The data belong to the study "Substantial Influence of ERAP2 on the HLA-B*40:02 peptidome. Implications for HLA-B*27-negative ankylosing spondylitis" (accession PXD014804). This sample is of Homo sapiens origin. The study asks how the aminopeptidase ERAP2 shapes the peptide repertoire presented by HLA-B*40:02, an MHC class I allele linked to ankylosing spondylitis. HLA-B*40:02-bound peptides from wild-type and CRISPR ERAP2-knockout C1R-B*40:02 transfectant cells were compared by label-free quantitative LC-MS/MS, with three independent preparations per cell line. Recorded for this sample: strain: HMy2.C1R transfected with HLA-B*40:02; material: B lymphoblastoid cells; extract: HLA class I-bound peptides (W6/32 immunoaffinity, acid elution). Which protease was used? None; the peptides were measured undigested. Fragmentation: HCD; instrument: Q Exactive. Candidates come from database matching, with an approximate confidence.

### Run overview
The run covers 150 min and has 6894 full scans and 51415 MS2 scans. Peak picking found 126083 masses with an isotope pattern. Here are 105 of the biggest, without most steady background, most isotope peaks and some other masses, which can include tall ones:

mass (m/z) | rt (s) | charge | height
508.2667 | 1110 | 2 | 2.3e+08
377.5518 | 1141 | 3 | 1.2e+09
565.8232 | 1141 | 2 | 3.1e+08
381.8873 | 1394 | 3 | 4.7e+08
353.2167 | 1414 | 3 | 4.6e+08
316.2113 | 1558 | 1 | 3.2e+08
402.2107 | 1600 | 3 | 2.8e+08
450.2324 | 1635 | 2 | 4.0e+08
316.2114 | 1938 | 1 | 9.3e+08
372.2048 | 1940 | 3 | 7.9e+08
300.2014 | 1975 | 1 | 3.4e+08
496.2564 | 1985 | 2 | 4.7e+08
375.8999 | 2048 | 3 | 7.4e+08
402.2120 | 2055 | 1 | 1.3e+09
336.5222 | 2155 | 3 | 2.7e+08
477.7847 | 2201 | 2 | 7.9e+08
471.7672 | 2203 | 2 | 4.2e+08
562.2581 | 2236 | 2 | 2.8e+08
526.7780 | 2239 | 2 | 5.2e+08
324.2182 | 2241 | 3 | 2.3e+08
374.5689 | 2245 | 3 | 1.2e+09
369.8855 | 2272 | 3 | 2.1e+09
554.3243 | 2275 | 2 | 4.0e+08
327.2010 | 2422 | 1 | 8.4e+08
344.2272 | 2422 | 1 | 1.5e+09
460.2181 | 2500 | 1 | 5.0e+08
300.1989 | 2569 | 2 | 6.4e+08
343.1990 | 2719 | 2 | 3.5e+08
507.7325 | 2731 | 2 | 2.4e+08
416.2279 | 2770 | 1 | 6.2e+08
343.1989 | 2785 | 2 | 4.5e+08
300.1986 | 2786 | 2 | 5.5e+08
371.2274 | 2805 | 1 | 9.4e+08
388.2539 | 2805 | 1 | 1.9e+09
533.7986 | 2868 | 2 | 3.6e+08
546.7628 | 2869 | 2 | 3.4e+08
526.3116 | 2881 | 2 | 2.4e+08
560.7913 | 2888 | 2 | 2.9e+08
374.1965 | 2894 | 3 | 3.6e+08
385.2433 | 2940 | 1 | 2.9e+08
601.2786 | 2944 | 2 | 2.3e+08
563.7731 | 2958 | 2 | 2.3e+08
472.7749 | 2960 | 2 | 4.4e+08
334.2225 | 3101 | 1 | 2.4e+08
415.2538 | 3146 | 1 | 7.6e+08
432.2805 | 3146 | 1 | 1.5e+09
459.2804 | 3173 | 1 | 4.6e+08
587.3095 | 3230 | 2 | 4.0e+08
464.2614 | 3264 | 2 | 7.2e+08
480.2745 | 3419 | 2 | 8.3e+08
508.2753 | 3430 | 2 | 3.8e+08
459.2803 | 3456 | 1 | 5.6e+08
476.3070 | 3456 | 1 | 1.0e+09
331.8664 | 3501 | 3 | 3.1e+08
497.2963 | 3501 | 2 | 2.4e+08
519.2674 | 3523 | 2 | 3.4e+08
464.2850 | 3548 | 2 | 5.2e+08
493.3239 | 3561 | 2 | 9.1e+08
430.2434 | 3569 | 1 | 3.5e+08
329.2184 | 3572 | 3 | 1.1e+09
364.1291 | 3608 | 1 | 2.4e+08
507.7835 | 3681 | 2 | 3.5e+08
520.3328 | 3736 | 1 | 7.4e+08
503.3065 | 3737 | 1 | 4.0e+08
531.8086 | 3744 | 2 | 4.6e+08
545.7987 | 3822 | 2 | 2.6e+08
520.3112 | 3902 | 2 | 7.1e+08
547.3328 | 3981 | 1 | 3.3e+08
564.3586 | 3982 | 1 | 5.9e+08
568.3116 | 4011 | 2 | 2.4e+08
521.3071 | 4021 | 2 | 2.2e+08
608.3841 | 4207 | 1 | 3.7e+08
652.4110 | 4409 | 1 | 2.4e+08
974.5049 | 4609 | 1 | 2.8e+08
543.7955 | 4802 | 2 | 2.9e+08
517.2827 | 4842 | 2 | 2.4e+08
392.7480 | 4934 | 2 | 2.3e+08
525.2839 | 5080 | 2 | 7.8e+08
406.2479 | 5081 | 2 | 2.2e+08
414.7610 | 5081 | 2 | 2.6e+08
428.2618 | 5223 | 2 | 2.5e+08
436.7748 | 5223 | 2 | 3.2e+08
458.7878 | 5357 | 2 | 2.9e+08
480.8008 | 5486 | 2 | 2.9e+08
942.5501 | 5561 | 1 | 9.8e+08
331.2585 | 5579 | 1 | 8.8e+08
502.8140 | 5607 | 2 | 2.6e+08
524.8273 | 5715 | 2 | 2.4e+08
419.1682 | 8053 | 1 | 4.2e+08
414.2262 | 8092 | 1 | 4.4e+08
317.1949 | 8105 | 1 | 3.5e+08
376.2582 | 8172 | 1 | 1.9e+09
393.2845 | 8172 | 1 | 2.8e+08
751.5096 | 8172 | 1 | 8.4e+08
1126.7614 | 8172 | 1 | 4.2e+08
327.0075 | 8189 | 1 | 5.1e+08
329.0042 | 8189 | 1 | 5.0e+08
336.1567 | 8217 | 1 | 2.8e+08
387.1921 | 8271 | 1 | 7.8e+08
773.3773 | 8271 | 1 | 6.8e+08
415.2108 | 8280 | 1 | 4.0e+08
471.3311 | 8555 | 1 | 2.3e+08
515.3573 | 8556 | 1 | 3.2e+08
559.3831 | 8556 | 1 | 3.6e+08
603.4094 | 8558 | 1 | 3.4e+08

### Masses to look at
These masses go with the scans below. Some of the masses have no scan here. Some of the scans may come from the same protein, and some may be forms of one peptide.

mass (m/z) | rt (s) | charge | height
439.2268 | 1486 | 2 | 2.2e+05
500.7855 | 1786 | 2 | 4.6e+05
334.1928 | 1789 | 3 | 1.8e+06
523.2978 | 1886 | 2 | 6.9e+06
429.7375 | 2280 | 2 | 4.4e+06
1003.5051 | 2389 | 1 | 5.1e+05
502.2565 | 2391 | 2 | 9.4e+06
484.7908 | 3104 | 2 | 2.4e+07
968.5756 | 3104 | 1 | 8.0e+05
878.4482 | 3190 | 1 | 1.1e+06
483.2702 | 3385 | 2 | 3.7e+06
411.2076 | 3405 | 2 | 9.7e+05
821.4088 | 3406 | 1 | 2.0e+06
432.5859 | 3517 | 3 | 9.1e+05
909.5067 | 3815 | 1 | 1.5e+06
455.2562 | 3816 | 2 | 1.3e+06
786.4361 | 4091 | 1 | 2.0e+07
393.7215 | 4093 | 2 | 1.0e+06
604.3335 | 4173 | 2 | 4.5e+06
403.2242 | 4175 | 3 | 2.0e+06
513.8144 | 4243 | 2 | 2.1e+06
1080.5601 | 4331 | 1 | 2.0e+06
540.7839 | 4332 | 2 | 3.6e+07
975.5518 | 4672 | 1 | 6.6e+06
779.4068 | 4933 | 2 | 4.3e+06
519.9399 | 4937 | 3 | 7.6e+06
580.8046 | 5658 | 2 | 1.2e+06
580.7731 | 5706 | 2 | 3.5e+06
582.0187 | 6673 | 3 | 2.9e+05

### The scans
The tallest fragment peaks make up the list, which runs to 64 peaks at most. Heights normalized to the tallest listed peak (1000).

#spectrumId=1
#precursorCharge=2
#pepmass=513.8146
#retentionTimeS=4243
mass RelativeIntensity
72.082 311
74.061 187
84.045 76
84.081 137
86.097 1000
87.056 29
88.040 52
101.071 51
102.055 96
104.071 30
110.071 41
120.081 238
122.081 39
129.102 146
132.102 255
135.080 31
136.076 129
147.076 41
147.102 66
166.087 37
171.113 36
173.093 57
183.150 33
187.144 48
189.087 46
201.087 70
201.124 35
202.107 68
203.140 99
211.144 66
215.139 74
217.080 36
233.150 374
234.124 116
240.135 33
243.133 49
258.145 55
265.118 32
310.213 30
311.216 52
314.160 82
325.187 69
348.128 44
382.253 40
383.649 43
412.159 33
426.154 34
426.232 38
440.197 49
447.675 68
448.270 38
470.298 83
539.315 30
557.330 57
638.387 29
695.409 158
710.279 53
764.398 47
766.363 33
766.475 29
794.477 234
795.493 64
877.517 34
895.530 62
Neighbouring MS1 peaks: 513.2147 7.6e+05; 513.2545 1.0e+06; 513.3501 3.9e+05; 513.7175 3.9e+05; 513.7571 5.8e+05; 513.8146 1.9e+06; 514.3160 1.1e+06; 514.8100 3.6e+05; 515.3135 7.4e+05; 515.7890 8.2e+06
ID: KEVLPAGVTI, 99%
Source protein: Nuclear factor of activated T-cells, cytoplasmic 2 (NFATC2, Q13469)
Annotation: immonium V = 72.08, immonium T = 74.06, immonium E-H2O = 84.05, immonium K-NH3 = 84.08, immonium L/I = 86.10, immonium E = 102.06, y1 = 132.10, int. LP-CO = 183.15, int. VT = 201.12, int. LP = 211.14, y2-H2O = 215.14, y2 = 233.15, b2-H2O = 240.14, b2 = 258.15, int. VLP = 310.21, int. PAGV = 325.19, int. PAGVT = 426.23, b9++ = 448.27, b4 = 470.30, y6-H2O = 539.32, y6 = 557.33, b6 = 638.39, b7 = 695.41, b8 = 794.48, b9-H2O = 877.52, b9 = 895.53

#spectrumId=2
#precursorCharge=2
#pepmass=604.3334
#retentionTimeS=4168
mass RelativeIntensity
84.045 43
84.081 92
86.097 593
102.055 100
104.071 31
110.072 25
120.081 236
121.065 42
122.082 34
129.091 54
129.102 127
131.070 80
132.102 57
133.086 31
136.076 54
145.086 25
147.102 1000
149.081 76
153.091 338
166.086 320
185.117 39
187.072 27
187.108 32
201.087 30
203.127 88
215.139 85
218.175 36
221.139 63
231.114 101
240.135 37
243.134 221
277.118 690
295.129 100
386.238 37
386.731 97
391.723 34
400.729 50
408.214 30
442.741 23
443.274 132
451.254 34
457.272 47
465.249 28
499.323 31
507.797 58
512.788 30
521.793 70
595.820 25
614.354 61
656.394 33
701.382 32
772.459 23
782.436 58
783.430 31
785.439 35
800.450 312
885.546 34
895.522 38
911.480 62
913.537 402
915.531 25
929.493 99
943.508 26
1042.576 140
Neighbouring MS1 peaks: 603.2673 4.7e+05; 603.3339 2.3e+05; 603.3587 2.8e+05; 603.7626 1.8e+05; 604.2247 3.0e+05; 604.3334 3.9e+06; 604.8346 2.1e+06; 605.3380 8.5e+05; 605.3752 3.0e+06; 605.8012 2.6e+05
ID: KEKLDSVIEF, 99%
Source protein: Adenylate kinase 2, mitochondrial (AK2, P54819)
Annotation: immonium E-H2O = 84.05, immonium K-NH3 = 84.08, immonium L/I = 86.10, immonium E = 102.06, immonium F = 120.08, y1 = 166.09, int. SV = 187.11, int. IE-CO = 215.14, b2-H2O = 240.14, int. IE = 243.13, y2-H2O = 277.12, y2 = 295.13, b3 = 386.24, b7-H2O++ = 391.72, b7++ = 400.73, y3 = 408.21, b8++ = 457.27, b4 = 499.32, b9-H2O++ = 512.79, b9++ = 521.79, parent-NH3++ = 595.82, b5 = 614.35, b6 = 701.38, a7 = 772.46, b7-H2O = 782.44, b7-NH3 = 783.43, b7 = 800.45, a8 = 885.55, b8-H2O = 895.52, b8 = 913.54, b9 = 1042.58

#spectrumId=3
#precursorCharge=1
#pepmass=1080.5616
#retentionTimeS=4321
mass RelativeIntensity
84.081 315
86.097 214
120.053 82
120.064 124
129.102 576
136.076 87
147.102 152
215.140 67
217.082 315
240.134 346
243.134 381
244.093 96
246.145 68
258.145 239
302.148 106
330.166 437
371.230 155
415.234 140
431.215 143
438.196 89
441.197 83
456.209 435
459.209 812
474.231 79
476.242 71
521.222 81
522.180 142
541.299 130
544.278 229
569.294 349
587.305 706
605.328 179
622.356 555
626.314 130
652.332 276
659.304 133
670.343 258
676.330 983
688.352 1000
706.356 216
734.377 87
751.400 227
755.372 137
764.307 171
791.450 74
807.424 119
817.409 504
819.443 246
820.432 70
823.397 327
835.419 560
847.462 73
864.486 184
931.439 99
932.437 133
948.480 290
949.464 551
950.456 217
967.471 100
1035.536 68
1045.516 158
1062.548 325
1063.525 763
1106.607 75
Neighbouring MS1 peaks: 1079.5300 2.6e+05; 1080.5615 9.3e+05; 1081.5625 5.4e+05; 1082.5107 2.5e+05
ID: SELEKTFNL, 99%
Source protein: Nuclear body protein SP140-like protein (SP140L, Q9H930) (or a close relative)
Annotation: immonium K-NH3 = 84.08, immonium L/I = 86.10, int. EL-CO = 215.14, b2 = 217.08, int. EK-H2O = 240.13, int. EL = 243.13, y2 = 246.15, int. EK = 258.15, b3 = 330.17, int. LEK = 371.23, a4 = 431.22, b4-H2O = 441.20, b4 = 459.21, b5-H2O = 569.29, b5 = 587.31, y5-NH3 = 605.33, y5 = 622.36, b6-H2O = 670.34, b6 = 688.35, y6-NH3 = 734.38, y6 = 751.40, a7 = 807.42, b7-H2O = 817.41, b7 = 835.42, y7-NH3 = 847.46, y7 = 864.49, b8-NH3 = 932.44, b8 = 949.46, parent-H2O = 1062.55, parent-NH3 = 1063.53

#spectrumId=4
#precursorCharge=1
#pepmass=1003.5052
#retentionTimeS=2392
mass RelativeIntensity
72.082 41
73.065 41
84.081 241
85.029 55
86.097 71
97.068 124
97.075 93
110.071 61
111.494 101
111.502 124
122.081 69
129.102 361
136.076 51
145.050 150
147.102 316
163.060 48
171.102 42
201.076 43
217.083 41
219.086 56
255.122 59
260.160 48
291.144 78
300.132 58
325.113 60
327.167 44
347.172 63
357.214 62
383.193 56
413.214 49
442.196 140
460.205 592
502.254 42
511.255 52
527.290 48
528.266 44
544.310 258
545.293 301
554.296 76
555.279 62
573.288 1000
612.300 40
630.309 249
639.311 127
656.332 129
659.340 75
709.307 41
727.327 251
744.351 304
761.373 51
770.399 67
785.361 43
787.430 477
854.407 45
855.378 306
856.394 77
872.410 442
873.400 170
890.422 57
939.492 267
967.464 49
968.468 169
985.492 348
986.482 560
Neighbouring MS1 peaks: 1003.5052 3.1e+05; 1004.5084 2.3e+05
ID: SEKDIGNQL, 99%
Source protein: Transformation/transcription domain-associated protein (TRRAP, Q9Y4A5)
Annotation: immonium K-NH3 = 84.08, immonium L/I = 86.10, b2 = 217.08, y2 = 260.16, int. GNQ = 300.13, int. KDI = 357.21, y4-H2O = 413.21, b4-H2O = 442.20, b4 = 460.21, y5 = 544.31, a5 = 545.29, b5-H2O = 555.28, b5 = 573.29, b6-H2O = 612.30, b6 = 630.31, y6 = 659.34, b7-NH3 = 727.33, b7 = 744.35, y7-NH3 = 770.40, y7 = 787.43, b8-H2O = 854.41, b8-NH3 = 855.38, b8 = 872.41, parent-H2O = 985.49, parent-NH3 = 986.48

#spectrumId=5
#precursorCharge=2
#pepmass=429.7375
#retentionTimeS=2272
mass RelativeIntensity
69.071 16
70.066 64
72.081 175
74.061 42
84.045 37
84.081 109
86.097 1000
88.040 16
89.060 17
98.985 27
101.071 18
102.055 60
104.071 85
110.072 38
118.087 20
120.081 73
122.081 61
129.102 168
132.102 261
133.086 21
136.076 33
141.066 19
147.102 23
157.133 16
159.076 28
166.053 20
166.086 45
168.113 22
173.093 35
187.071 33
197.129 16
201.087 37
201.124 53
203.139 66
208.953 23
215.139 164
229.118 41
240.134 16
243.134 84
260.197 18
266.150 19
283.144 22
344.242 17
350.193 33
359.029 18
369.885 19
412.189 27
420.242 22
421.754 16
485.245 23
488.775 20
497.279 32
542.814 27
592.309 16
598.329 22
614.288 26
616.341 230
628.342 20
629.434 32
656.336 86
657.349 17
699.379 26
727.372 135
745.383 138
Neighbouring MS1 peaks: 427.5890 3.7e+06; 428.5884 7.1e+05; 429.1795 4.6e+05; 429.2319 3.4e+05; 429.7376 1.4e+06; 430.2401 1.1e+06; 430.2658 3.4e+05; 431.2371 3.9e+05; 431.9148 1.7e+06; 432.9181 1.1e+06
ID: LEARGEAL, 95%
Source protein: Melanoma-associated antigen 3 (MAGEA3, P43357) (or a close relative)
Annotation: immonium E-H2O = 84.05, immonium L/I = 86.10, immonium E = 102.06, y1 = 132.10, int. GE-CO = 159.08, int. EA-CO = 173.09, int. GE = 187.07, int. EA = 201.09, y2 = 203.14, a2 = 215.14, b2 = 243.13, y6-H2O = 598.33, y6 = 616.34, a6 = 628.34, b6 = 656.34, a7 = 699.38, b7 = 727.37, y7 = 745.38

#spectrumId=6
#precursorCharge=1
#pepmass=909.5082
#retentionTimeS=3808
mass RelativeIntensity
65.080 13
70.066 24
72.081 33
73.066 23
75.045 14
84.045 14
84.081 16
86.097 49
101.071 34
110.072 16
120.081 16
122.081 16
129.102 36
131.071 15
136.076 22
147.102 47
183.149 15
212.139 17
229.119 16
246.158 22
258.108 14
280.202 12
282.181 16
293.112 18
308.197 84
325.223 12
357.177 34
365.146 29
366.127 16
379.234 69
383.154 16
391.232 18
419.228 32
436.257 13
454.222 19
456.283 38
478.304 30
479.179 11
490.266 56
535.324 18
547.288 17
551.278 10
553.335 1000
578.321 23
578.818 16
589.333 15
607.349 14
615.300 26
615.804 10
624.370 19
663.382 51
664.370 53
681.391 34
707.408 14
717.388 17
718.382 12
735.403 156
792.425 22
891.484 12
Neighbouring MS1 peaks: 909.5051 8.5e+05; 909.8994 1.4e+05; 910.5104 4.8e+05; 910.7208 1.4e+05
ID: VEQPPLAGV, 99%
Source protein: Nuclear factor of activated T-cells, cytoplasmic 2 (NFATC2, Q13469)
Annotation: immonium P = 70.07, immonium V = 72.08, immonium E-H2O = 84.05, immonium L/I = 86.10, immonium Q = 101.07, b2 = 229.12, int. EQ = 258.11, int. PLA = 282.18, int. PPL = 308.20, b3 = 357.18, int. PPLA = 379.23, int. QPPL = 436.26, b4 = 454.22, y5 = 456.28, b5 = 551.28, y6 = 553.34, b6 = 664.37, y7 = 681.39, a7 = 707.41, b7-H2O = 717.39, b7-NH3 = 718.38, b7 = 735.40, b8 = 792.43, parent-H2O = 891.48

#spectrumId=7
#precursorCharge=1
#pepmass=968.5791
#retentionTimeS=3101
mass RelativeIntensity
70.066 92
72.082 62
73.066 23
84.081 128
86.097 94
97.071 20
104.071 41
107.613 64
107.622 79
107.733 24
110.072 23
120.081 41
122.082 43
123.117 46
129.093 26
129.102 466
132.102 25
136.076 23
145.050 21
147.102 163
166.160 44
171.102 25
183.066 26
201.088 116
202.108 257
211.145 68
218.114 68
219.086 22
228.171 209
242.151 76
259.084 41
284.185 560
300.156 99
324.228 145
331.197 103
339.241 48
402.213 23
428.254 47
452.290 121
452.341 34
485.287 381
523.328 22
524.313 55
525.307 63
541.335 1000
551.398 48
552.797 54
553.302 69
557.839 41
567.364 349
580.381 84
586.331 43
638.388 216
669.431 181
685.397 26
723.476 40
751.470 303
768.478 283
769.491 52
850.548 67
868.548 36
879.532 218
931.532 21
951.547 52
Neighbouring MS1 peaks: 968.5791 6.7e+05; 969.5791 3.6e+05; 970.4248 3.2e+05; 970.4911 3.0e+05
ID: AEVKPILQA, 99%
Source protein: Cytoplasmic tRNA 2-thiolation protein 2 (CTU2, Q2VPK5)
Annotation: immonium P = 70.07, immonium V = 72.08, immonium K-NH3 = 84.08, immonium L/I = 86.10, b2 = 201.09, y2 = 218.11, b3 = 300.16, int. PIL = 324.23, y3 = 331.20, int. KPI = 339.24, b4 = 428.25, int. PILQ = 452.29, y5-NH3 = 524.31, b5 = 525.31, y5 = 541.34, b6 = 638.39, y6 = 669.43, a7 = 723.48, b7 = 751.47, b8 = 879.53, parent-NH3 = 951.55

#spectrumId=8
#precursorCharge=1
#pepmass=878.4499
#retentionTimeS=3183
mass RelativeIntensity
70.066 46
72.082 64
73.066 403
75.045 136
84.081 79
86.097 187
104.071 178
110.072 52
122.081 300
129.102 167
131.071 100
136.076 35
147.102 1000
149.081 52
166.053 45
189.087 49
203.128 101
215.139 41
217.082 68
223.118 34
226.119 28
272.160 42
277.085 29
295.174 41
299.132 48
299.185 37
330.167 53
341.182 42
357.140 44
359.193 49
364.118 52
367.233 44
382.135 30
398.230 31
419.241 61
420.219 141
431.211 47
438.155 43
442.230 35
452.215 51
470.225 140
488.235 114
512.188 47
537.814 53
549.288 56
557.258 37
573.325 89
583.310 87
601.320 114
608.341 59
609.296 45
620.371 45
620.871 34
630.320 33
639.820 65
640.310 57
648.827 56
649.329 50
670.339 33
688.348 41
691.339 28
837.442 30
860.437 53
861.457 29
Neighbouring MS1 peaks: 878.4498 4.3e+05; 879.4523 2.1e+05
ID: SEITGLSTA, 99%
Source protein: Three-prime repair exonuclease 1 (TREX1, Q9NSU2)
Annotation: immonium L/I = 86.10, a2 = 189.09, b2 = 217.08, b3 = 330.17, b4 = 431.21, b5-H2O = 470.23, b5 = 488.24, y6 = 549.29, a6 = 573.33, b6-H2O = 583.31, b6 = 601.32, b7-H2O = 670.34, b7 = 688.35, parent-H2O = 860.44

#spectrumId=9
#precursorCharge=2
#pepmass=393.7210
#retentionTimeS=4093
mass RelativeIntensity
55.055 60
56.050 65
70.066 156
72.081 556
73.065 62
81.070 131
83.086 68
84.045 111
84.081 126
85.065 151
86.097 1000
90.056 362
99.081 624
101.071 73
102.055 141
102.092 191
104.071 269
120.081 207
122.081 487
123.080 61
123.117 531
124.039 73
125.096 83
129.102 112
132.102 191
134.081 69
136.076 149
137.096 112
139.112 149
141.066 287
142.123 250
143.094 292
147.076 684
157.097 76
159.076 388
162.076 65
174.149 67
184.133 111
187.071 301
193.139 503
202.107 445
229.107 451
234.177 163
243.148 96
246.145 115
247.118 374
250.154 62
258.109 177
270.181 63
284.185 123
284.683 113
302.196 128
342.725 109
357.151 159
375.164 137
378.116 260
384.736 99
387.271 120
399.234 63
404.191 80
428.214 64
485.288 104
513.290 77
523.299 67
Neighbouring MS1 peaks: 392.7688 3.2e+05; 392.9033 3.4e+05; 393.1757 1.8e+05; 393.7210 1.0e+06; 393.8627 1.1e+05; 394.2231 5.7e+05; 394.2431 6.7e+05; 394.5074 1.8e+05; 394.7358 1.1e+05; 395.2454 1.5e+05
ID: GEALGLVGA, 99%
Source protein: Melanoma-associated antigen 3 (MAGEA3, P43357) (or a close relative)
Annotation: immonium V = 72.08, immonium E-H2O = 84.05, immonium L/I = 86.10, y1 = 90.06, immonium E = 102.06, y2 = 147.08, a2 = 159.08, b2 = 187.07, y3 = 246.15, b3 = 258.11, int. GLV = 270.18, b5 = 428.21

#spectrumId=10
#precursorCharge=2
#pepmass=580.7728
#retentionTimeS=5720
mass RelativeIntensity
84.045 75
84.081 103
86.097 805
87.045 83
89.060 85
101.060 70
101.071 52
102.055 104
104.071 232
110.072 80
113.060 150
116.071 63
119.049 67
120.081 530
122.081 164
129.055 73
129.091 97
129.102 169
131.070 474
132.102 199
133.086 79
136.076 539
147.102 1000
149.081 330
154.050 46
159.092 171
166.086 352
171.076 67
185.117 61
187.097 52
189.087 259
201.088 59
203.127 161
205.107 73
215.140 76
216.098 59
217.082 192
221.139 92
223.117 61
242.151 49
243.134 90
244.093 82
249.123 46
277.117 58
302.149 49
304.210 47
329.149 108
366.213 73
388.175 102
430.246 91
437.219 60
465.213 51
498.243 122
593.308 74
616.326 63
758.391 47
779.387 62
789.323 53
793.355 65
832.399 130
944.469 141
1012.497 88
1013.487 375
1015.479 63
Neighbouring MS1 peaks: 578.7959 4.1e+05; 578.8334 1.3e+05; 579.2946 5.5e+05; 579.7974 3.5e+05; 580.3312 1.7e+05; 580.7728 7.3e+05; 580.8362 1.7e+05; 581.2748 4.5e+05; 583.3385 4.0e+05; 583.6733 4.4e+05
ID: SEWKGPFYF, 99%
Source protein: Serine/threonine-protein phosphatase CPPED1 (CPPED1, Q9BRF8)
Annotation: immonium E-H2O = 84.05, immonium K-NH3 = 84.08, immonium E = 102.06, immonium F = 120.08, immonium Y = 136.08, immonium W = 159.09, y1 = 166.09, a2 = 189.09, b2 = 217.08, int. GPF = 302.15, y2 = 329.15, int. KGPF = 430.25, int. GPFY = 465.21, y6 = 758.39, b7 = 832.40, y7 = 944.47

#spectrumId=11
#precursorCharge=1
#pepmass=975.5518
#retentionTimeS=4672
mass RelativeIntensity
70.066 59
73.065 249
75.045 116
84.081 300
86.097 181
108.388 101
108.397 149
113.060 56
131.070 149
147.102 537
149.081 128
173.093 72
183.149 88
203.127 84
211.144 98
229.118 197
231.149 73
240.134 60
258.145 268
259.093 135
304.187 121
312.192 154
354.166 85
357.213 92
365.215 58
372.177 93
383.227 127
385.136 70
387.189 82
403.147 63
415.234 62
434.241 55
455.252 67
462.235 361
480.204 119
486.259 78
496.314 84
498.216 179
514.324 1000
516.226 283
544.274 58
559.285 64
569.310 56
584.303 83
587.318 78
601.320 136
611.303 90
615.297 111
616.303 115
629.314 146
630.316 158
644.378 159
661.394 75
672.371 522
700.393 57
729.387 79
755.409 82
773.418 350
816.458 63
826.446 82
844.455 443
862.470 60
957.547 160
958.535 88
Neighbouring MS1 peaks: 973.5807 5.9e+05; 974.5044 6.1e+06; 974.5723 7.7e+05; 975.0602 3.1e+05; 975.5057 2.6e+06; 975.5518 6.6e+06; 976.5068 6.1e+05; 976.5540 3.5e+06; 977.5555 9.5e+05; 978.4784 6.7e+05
ID: KEGFPITAI, 65%; else KEGFPITAL, 35%
Leucine and isoleucine cannot be told apart here.
Source protein: Cyclin-dependent kinase 12 (CDK12, Q9NYV4) (or a close relative)
Annotation (first sequence): immonium P = 70.07, immonium K-NH3 = 84.08, immonium L/I = 86.10, int. TA = 173.09, int. PI-CO = 183.15, int. PI = 211.14, b2 = 258.15, y3 = 304.19, int. PIT = 312.19, int. PITA = 383.23, int. GFPI = 415.23, a4 = 434.24, b4 = 462.24, y5-H2O = 496.31, y5 = 514.32, b5 = 559.29, a6 = 644.38, y6 = 661.39, b6 = 672.37, b7-H2O = 755.41, b7 = 773.42, a8 = 816.46, b8-H2O = 826.45, b8 = 844.46, parent-H2O = 957.55, parent-NH3 = 958.54

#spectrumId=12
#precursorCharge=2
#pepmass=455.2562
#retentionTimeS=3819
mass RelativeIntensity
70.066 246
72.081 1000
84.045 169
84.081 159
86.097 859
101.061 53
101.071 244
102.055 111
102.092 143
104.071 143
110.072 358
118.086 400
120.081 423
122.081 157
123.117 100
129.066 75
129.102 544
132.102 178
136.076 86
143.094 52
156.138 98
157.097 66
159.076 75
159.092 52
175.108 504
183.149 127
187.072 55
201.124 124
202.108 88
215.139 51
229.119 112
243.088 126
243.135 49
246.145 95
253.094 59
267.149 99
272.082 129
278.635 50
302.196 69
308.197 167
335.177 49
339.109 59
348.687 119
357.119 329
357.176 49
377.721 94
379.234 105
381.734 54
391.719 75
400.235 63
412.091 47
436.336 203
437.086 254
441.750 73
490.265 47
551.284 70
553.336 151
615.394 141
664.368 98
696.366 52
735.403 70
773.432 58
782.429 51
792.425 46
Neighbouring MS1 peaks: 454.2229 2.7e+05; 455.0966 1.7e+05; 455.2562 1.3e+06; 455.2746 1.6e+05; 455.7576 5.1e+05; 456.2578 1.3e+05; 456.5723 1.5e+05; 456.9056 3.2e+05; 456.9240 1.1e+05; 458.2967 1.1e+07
Same neutral mass as scan 6, in a different charge state and at about the same time. Shared peaks include scan 6's b2, b3, b5, b6, b7, b8 and y6.
ID: VEQPPLAGV, 99%
Source protein: Nuclear factor of activated T-cells, cytoplasmic 2 (NFATC2, Q13469)
Annotation: immonium P = 70.07, immonium V = 72.08, immonium E-H2O = 84.05, immonium L/I = 86.10, immonium Q = 101.07, immonium E = 102.06, y1 = 118.09, y2-H2O = 157.10, y2 = 175.11, a2 = 201.12, b2 = 229.12, y3 = 246.15, int. PPL = 308.20, b3 = 357.18, int. PPLA = 379.23, b5 = 551.28, y6 = 553.34, b6 = 664.37, b7 = 735.40, b8 = 792.43

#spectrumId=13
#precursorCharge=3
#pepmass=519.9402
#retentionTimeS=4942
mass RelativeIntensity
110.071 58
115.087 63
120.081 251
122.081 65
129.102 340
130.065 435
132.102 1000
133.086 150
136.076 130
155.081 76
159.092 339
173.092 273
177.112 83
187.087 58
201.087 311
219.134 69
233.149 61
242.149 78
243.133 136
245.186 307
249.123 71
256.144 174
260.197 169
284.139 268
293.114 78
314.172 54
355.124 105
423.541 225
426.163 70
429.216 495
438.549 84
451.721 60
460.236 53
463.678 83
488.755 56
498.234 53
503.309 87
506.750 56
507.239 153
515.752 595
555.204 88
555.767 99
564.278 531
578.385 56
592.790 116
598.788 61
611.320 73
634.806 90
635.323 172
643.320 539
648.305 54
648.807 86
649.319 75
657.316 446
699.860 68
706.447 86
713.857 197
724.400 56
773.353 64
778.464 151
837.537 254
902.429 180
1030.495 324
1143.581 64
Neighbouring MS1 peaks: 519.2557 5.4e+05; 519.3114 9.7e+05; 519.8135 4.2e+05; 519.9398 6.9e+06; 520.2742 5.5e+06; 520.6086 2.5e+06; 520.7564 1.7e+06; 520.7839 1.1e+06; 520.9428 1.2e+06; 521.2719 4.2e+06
ID: KEFRPEDQPWLL, 90%
Source protein: General transcription factor IIF subunit 1 (GTF2F1, P35269)
Annotation: immonium F = 120.08, y1 = 132.10, immonium W = 159.09, y2 = 245.19, int. PW-CO = 256.14, int. PW = 284.14, b7++ = 451.72, int. RPED = 498.23, b8-H2O++ = 506.75, b8-NH3++ = 507.24, b8++ = 515.75, b9-NH3++ = 555.77, b9++ = 564.28, b10-H2O++ = 648.31, b10-NH3++ = 648.81, b10++ = 657.32, b11++ = 713.86, b7 = 902.43, b8 = 1030.50

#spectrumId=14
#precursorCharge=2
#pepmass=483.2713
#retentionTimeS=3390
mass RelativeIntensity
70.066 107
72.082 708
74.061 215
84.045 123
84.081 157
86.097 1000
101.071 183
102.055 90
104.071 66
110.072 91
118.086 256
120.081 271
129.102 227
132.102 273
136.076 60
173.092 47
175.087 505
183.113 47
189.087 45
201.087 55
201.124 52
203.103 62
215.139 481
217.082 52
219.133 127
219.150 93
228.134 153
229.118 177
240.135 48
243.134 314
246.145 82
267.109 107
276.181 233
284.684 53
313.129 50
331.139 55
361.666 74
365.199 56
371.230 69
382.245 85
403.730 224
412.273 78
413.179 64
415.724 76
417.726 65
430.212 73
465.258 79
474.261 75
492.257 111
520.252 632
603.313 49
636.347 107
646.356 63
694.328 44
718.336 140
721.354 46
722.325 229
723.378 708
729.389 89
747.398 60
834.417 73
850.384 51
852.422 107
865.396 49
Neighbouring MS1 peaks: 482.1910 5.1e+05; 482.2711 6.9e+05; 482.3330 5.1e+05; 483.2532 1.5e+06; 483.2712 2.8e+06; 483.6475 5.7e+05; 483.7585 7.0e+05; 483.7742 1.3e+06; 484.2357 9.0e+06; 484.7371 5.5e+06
ID: KEIFQTTV, 98%
Source protein: Transformation/transcription domain-associated protein (TRRAP, Q9Y4A5)
Annotation: immonium V = 72.08, immonium T = 74.06, immonium E-H2O = 84.05, immonium K-NH3 = 84.08, immonium L/I = 86.10, immonium Q = 101.07, immonium E = 102.06, y1 = 118.09, immonium F = 120.08, y2-H2O = 201.12, y2 = 219.13, b2-H2O = 240.14, b6-H2O++ = 365.20, b3 = 371.23, b7-H2O++ = 415.72, parent-H2O++ = 474.26, b5 = 646.36, b6-H2O = 729.39, b6 = 747.40
Probably co-isolated: LESGGFRSL, 2+, precursor 483.26. Ions: y1 = 132.10, b2 = 243.13, y6 = 636.35, y7 = 723.38, b8 = 834.42, y8 = 852.42

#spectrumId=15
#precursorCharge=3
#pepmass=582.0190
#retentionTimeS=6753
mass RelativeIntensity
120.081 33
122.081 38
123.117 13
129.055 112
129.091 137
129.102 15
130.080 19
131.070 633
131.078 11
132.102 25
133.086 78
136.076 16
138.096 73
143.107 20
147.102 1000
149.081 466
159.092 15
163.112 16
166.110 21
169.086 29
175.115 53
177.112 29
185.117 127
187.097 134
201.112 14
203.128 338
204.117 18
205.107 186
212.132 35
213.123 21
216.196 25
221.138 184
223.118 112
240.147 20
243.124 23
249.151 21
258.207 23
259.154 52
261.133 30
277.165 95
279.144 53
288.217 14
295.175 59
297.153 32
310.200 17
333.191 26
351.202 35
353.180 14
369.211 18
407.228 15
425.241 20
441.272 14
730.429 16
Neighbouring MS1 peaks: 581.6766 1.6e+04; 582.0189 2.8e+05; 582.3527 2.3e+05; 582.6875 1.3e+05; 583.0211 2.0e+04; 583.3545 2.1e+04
ID: no peptide assigned

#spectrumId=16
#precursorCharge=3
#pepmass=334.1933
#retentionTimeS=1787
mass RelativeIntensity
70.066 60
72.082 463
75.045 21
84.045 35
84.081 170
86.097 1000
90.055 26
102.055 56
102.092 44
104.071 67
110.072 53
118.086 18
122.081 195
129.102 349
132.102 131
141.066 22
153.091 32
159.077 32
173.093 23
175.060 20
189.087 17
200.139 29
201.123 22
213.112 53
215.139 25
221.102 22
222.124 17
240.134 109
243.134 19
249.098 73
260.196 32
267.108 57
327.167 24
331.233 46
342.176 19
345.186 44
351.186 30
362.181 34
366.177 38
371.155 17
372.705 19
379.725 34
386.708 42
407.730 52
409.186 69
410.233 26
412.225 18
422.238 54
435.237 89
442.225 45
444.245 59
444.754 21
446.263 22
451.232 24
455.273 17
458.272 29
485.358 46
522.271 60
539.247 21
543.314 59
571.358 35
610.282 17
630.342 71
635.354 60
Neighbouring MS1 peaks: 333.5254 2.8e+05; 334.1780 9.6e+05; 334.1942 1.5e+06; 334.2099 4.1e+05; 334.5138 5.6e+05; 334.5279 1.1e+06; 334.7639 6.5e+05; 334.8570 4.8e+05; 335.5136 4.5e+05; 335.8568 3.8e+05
ID: IEKSPDAKI, 99%
Source protein: Transformation/transcription domain-associated protein (TRRAP, Q9Y4A5)
Annotation: immonium P = 70.07, immonium E-H2O = 84.05, immonium K-NH3 = 84.08, immonium L/I = 86.10, immonium E = 102.06, y1 = 132.10, a2 = 215.14, b2 = 243.13, y2 = 260.20, b6-NH3++ = 327.17, y3 = 331.23, b7-H2O++ = 362.18, int. SPDA = 371.16, y7++ = 379.73, b8++ = 435.24, y8++ = 444.25, y4 = 446.26, y5 = 543.31, y6 = 630.34

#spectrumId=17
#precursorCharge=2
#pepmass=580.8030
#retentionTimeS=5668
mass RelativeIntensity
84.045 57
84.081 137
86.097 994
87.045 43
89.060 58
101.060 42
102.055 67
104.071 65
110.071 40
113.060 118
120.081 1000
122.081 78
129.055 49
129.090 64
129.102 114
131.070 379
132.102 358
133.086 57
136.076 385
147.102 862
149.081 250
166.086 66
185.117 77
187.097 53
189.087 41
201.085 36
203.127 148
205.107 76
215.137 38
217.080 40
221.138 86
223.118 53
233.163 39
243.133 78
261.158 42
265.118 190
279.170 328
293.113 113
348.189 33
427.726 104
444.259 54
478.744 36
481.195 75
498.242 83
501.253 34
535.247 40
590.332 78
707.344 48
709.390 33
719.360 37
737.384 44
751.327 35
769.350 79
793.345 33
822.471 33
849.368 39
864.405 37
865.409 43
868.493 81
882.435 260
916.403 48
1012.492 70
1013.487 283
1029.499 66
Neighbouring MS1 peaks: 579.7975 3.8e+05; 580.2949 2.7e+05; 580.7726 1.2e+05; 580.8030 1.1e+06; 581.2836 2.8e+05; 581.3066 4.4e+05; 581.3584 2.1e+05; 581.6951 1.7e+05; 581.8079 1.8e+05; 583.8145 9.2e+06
ID: YENKSFLFL, 99%
Source protein: Protein FAM118B (FAM118B, Q9BPY3)
Annotation: immonium E-H2O = 84.05, immonium K-NH3 = 84.08, immonium L/I = 86.10, immonium E = 102.06, immonium F = 120.08, y1 = 132.10, immonium Y = 136.08, y2-H2O = 261.16, a2 = 265.12, y2 = 279.17, b2 = 293.11, int. SFL = 348.19, b4 = 535.25, b6 = 769.35, b7-NH3 = 865.41, y7 = 868.49, b7 = 882.44, b8 = 1029.50

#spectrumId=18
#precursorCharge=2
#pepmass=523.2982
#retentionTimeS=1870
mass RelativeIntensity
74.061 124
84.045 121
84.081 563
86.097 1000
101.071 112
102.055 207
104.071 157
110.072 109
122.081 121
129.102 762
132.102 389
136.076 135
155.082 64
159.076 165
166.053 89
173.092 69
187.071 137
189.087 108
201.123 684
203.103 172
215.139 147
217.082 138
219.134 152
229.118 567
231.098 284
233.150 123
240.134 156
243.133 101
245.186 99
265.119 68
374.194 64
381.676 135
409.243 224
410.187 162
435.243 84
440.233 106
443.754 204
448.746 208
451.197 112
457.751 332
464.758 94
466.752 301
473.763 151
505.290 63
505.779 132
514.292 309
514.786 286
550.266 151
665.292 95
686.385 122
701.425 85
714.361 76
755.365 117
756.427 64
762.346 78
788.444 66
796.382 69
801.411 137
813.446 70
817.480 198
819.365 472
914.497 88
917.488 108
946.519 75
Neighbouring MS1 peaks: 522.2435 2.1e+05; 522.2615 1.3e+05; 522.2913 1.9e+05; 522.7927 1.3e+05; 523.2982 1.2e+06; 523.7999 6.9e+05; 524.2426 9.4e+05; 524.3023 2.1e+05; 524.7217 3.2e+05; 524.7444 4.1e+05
ID: KEKLEQGTL, 90%
Source protein: Nuclear body protein SP140-like protein (SP140L, Q9H930)
Annotation: immonium T = 74.06, immonium E-H2O = 84.05, immonium K-NH3 = 84.08, immonium L/I = 86.10, immonium Q = 101.07, immonium E = 102.06, y1 = 132.10, y2-H2O = 215.14, y2 = 233.15, b2-H2O = 240.13, b8-H2O++ = 448.75, b8++ = 457.75, parent-H2O++ = 514.29, parent-NH3++ = 514.79, b6 = 756.43, y7 = 788.44, b7 = 813.45, b8 = 914.50, y8 = 917.49
Probably co-isolated: VEGPDVREM(ox), 2+, precursor 524.24. Ions: y1 = 166.05, b2 = 229.12, y3 = 451.20, y4 = 550.27, y5 = 665.29, y6 = 762.35, y7 = 819.37

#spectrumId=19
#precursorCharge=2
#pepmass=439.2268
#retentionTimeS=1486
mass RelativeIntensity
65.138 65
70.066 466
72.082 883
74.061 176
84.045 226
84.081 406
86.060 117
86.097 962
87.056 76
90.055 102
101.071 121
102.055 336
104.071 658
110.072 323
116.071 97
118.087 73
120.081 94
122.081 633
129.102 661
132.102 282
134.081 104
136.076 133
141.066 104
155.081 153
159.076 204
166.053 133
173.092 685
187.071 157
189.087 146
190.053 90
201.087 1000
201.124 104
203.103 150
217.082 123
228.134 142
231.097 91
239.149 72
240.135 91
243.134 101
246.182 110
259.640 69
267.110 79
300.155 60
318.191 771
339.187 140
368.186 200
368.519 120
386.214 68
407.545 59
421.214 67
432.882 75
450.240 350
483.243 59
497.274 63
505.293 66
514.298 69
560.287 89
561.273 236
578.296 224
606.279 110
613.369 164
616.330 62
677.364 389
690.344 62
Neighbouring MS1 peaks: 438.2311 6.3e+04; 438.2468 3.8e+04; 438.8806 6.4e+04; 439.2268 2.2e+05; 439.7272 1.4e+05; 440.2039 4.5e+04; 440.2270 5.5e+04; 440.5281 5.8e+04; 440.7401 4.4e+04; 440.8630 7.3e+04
ID: AEVQGM(ox)KV, 99%
Source protein: Protein PRR14L (PRR14L, Q5THK1)
Annotation: immonium V = 72.08, immonium E-H2O = 84.05, immonium K-NH3 = 84.08, immonium Q = 101.07, immonium E = 102.06, y1 = 118.09, a2 = 173.09, b2 = 201.09, y2 = 246.18, b3 = 300.16, y6++ = 339.19, y4 = 450.24, y5-CH4SO = 514.30, y5-NH3 = 561.27, y5 = 578.30, y6-CH4SO = 613.37, y6 = 677.36

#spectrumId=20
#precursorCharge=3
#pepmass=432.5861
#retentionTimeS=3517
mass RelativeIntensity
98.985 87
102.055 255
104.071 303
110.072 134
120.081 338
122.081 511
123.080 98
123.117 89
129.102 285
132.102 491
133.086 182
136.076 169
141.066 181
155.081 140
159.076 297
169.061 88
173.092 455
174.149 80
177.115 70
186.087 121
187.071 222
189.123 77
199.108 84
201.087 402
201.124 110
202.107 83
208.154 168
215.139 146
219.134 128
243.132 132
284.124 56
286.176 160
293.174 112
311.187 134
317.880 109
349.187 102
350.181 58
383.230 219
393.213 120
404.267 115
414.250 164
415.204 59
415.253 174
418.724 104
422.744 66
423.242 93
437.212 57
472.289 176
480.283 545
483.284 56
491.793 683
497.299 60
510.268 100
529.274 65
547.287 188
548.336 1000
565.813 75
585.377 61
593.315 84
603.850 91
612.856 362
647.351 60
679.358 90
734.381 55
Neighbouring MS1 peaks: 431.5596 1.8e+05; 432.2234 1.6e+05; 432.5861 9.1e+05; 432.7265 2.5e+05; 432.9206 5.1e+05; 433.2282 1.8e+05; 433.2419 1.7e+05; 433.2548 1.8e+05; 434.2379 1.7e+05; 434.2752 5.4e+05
ID: AELPRGSIPRSL, 99%
Source protein: DNA replication licensing factor MCM6 (MCM6, Q14566)
Annotation: immonium E = 102.06, y1 = 132.10, a2 = 173.09, b2 = 201.09, y2-H2O = 201.12, y2 = 219.13, a3 = 286.18, b4-H2O = 393.21, y4 = 472.29, y9-NH3++ = 483.28, y9++ = 491.79, y10++ = 548.34, y5 = 585.38, y11-H2O++ = 603.85, y11++ = 612.86

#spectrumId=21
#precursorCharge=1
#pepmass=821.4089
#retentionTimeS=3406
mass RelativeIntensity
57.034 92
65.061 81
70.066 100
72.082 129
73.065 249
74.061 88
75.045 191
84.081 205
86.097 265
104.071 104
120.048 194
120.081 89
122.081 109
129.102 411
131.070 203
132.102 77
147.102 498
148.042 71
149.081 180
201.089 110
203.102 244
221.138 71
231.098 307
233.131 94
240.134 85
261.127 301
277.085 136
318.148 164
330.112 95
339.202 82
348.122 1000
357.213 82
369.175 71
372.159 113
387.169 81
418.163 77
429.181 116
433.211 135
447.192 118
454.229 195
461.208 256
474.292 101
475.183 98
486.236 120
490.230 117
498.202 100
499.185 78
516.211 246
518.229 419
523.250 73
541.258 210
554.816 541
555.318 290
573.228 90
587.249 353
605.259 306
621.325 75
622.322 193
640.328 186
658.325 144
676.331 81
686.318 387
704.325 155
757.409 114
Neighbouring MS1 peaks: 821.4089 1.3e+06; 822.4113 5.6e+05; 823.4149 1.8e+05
ID: AEM(ox)LGSVV, 99%
Source protein: Melanoma-associated antigen 3 (MAGEA3, P43357) (or a close relative)
Annotation: immonium V = 72.08, immonium L/I = 86.10, b2 = 201.09, int. M(ox)LG = 318.15, b3 = 348.12, int. LGSV = 357.21, a4 = 433.21, int. EM(ox)LG = 447.19, b5-CH4SO = 454.23, b4 = 461.21, y5 = 474.29, a5 = 490.23, b5 = 518.23, b6-CH4SO = 541.26, b6-H2O = 587.25, b6 = 605.26, y6 = 621.33, b7-CH4SO = 640.33, a7 = 676.33, b7-H2O = 686.32, b7 = 704.33, parent-CH4SO = 757.41

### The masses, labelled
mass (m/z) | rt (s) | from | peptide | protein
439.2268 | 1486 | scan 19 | AEVQGM(ox)KV | PRR14L
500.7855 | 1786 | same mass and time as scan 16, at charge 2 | IEKSPDAKI | TRRAP
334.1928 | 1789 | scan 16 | IEKSPDAKI | TRRAP
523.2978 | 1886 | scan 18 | KEKLEQGTL | SP140L
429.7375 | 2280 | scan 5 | LEARGEAL | MAGEA3 (or a close relative)
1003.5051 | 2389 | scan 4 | SEKDIGNQL | TRRAP
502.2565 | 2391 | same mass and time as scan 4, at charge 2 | SEKDIGNQL | TRRAP
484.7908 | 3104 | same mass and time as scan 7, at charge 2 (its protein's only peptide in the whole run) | AEVKPILQA | CTU2 (rests on one peptide)
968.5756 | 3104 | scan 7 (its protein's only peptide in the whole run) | AEVKPILQA | CTU2 (rests on one peptide)
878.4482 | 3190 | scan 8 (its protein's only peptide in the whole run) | SEITGLSTA | TREX1 (rests on one peptide)
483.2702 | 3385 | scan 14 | KEIFQTTV | TRRAP
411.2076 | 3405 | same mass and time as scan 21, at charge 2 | AEM(ox)LGSVV | MAGEA3 (or a close relative)
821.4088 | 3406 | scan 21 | AEM(ox)LGSVV | MAGEA3 (or a close relative)
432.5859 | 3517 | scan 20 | AELPRGSIPRSL | MCM6
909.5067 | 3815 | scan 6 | VEQPPLAGV | NFATC2
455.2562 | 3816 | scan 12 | VEQPPLAGV | NFATC2
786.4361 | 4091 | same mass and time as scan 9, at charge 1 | GEALGLVGA | MAGEA3 (or a close relative)
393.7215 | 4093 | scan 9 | GEALGLVGA | MAGEA3 (or a close relative)
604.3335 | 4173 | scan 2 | KEKLDSVIEF | AK2
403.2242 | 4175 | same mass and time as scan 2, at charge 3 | KEKLDSVIEF | AK2
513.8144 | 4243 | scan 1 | KEVLPAGVTI | NFATC2
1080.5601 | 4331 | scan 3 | SELEKTFNL | SP140L (or a close relative)
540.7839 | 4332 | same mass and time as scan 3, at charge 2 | SELEKTFNL | SP140L (or a close relative)
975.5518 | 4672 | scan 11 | KEGFPITAI (I or L uncertain) | CDK12 (or a close relative)
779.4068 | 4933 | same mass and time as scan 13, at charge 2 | KEFRPEDQPWLL | GTF2F1
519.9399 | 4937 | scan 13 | KEFRPEDQPWLL | GTF2F1
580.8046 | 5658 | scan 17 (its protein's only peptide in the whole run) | YENKSFLFL | FAM118B (rests on one peptide)
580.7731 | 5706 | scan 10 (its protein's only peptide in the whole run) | SEWKGPFYF | CPPED1 (rests on one peptide)
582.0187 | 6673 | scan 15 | unknown | -

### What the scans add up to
- Scans 1, 6 and 12: 2 peptides of Nuclear factor of activated T-cells, cytoplasmic 2 (NFATC2, Q13469). These scans cover residues 137-145 and 885-894 of its 925 residues.
- Scans 3 and 18: 2 peptides of Nuclear body protein SP140-like protein (SP140L, Q9H930). These scans cover residues 111-119 and 316-324 of its 580 residues. 1 of the peptides could also come from a close relative.
- Scans 4, 14 and 16: 3 peptides of Transformation/transcription domain-associated protein (TRRAP, Q9Y4A5). These scans cover residues 648-655, 2355-2363 and 2580-2588 of its 3859 residues.
- Scans 5, 9 and 21: 3 peptides of Melanoma-associated antigen 3 (MAGEA3, P43357). These scans cover residues 16-28 and 133-140 of its 314 residues. Each could also come from a close relative.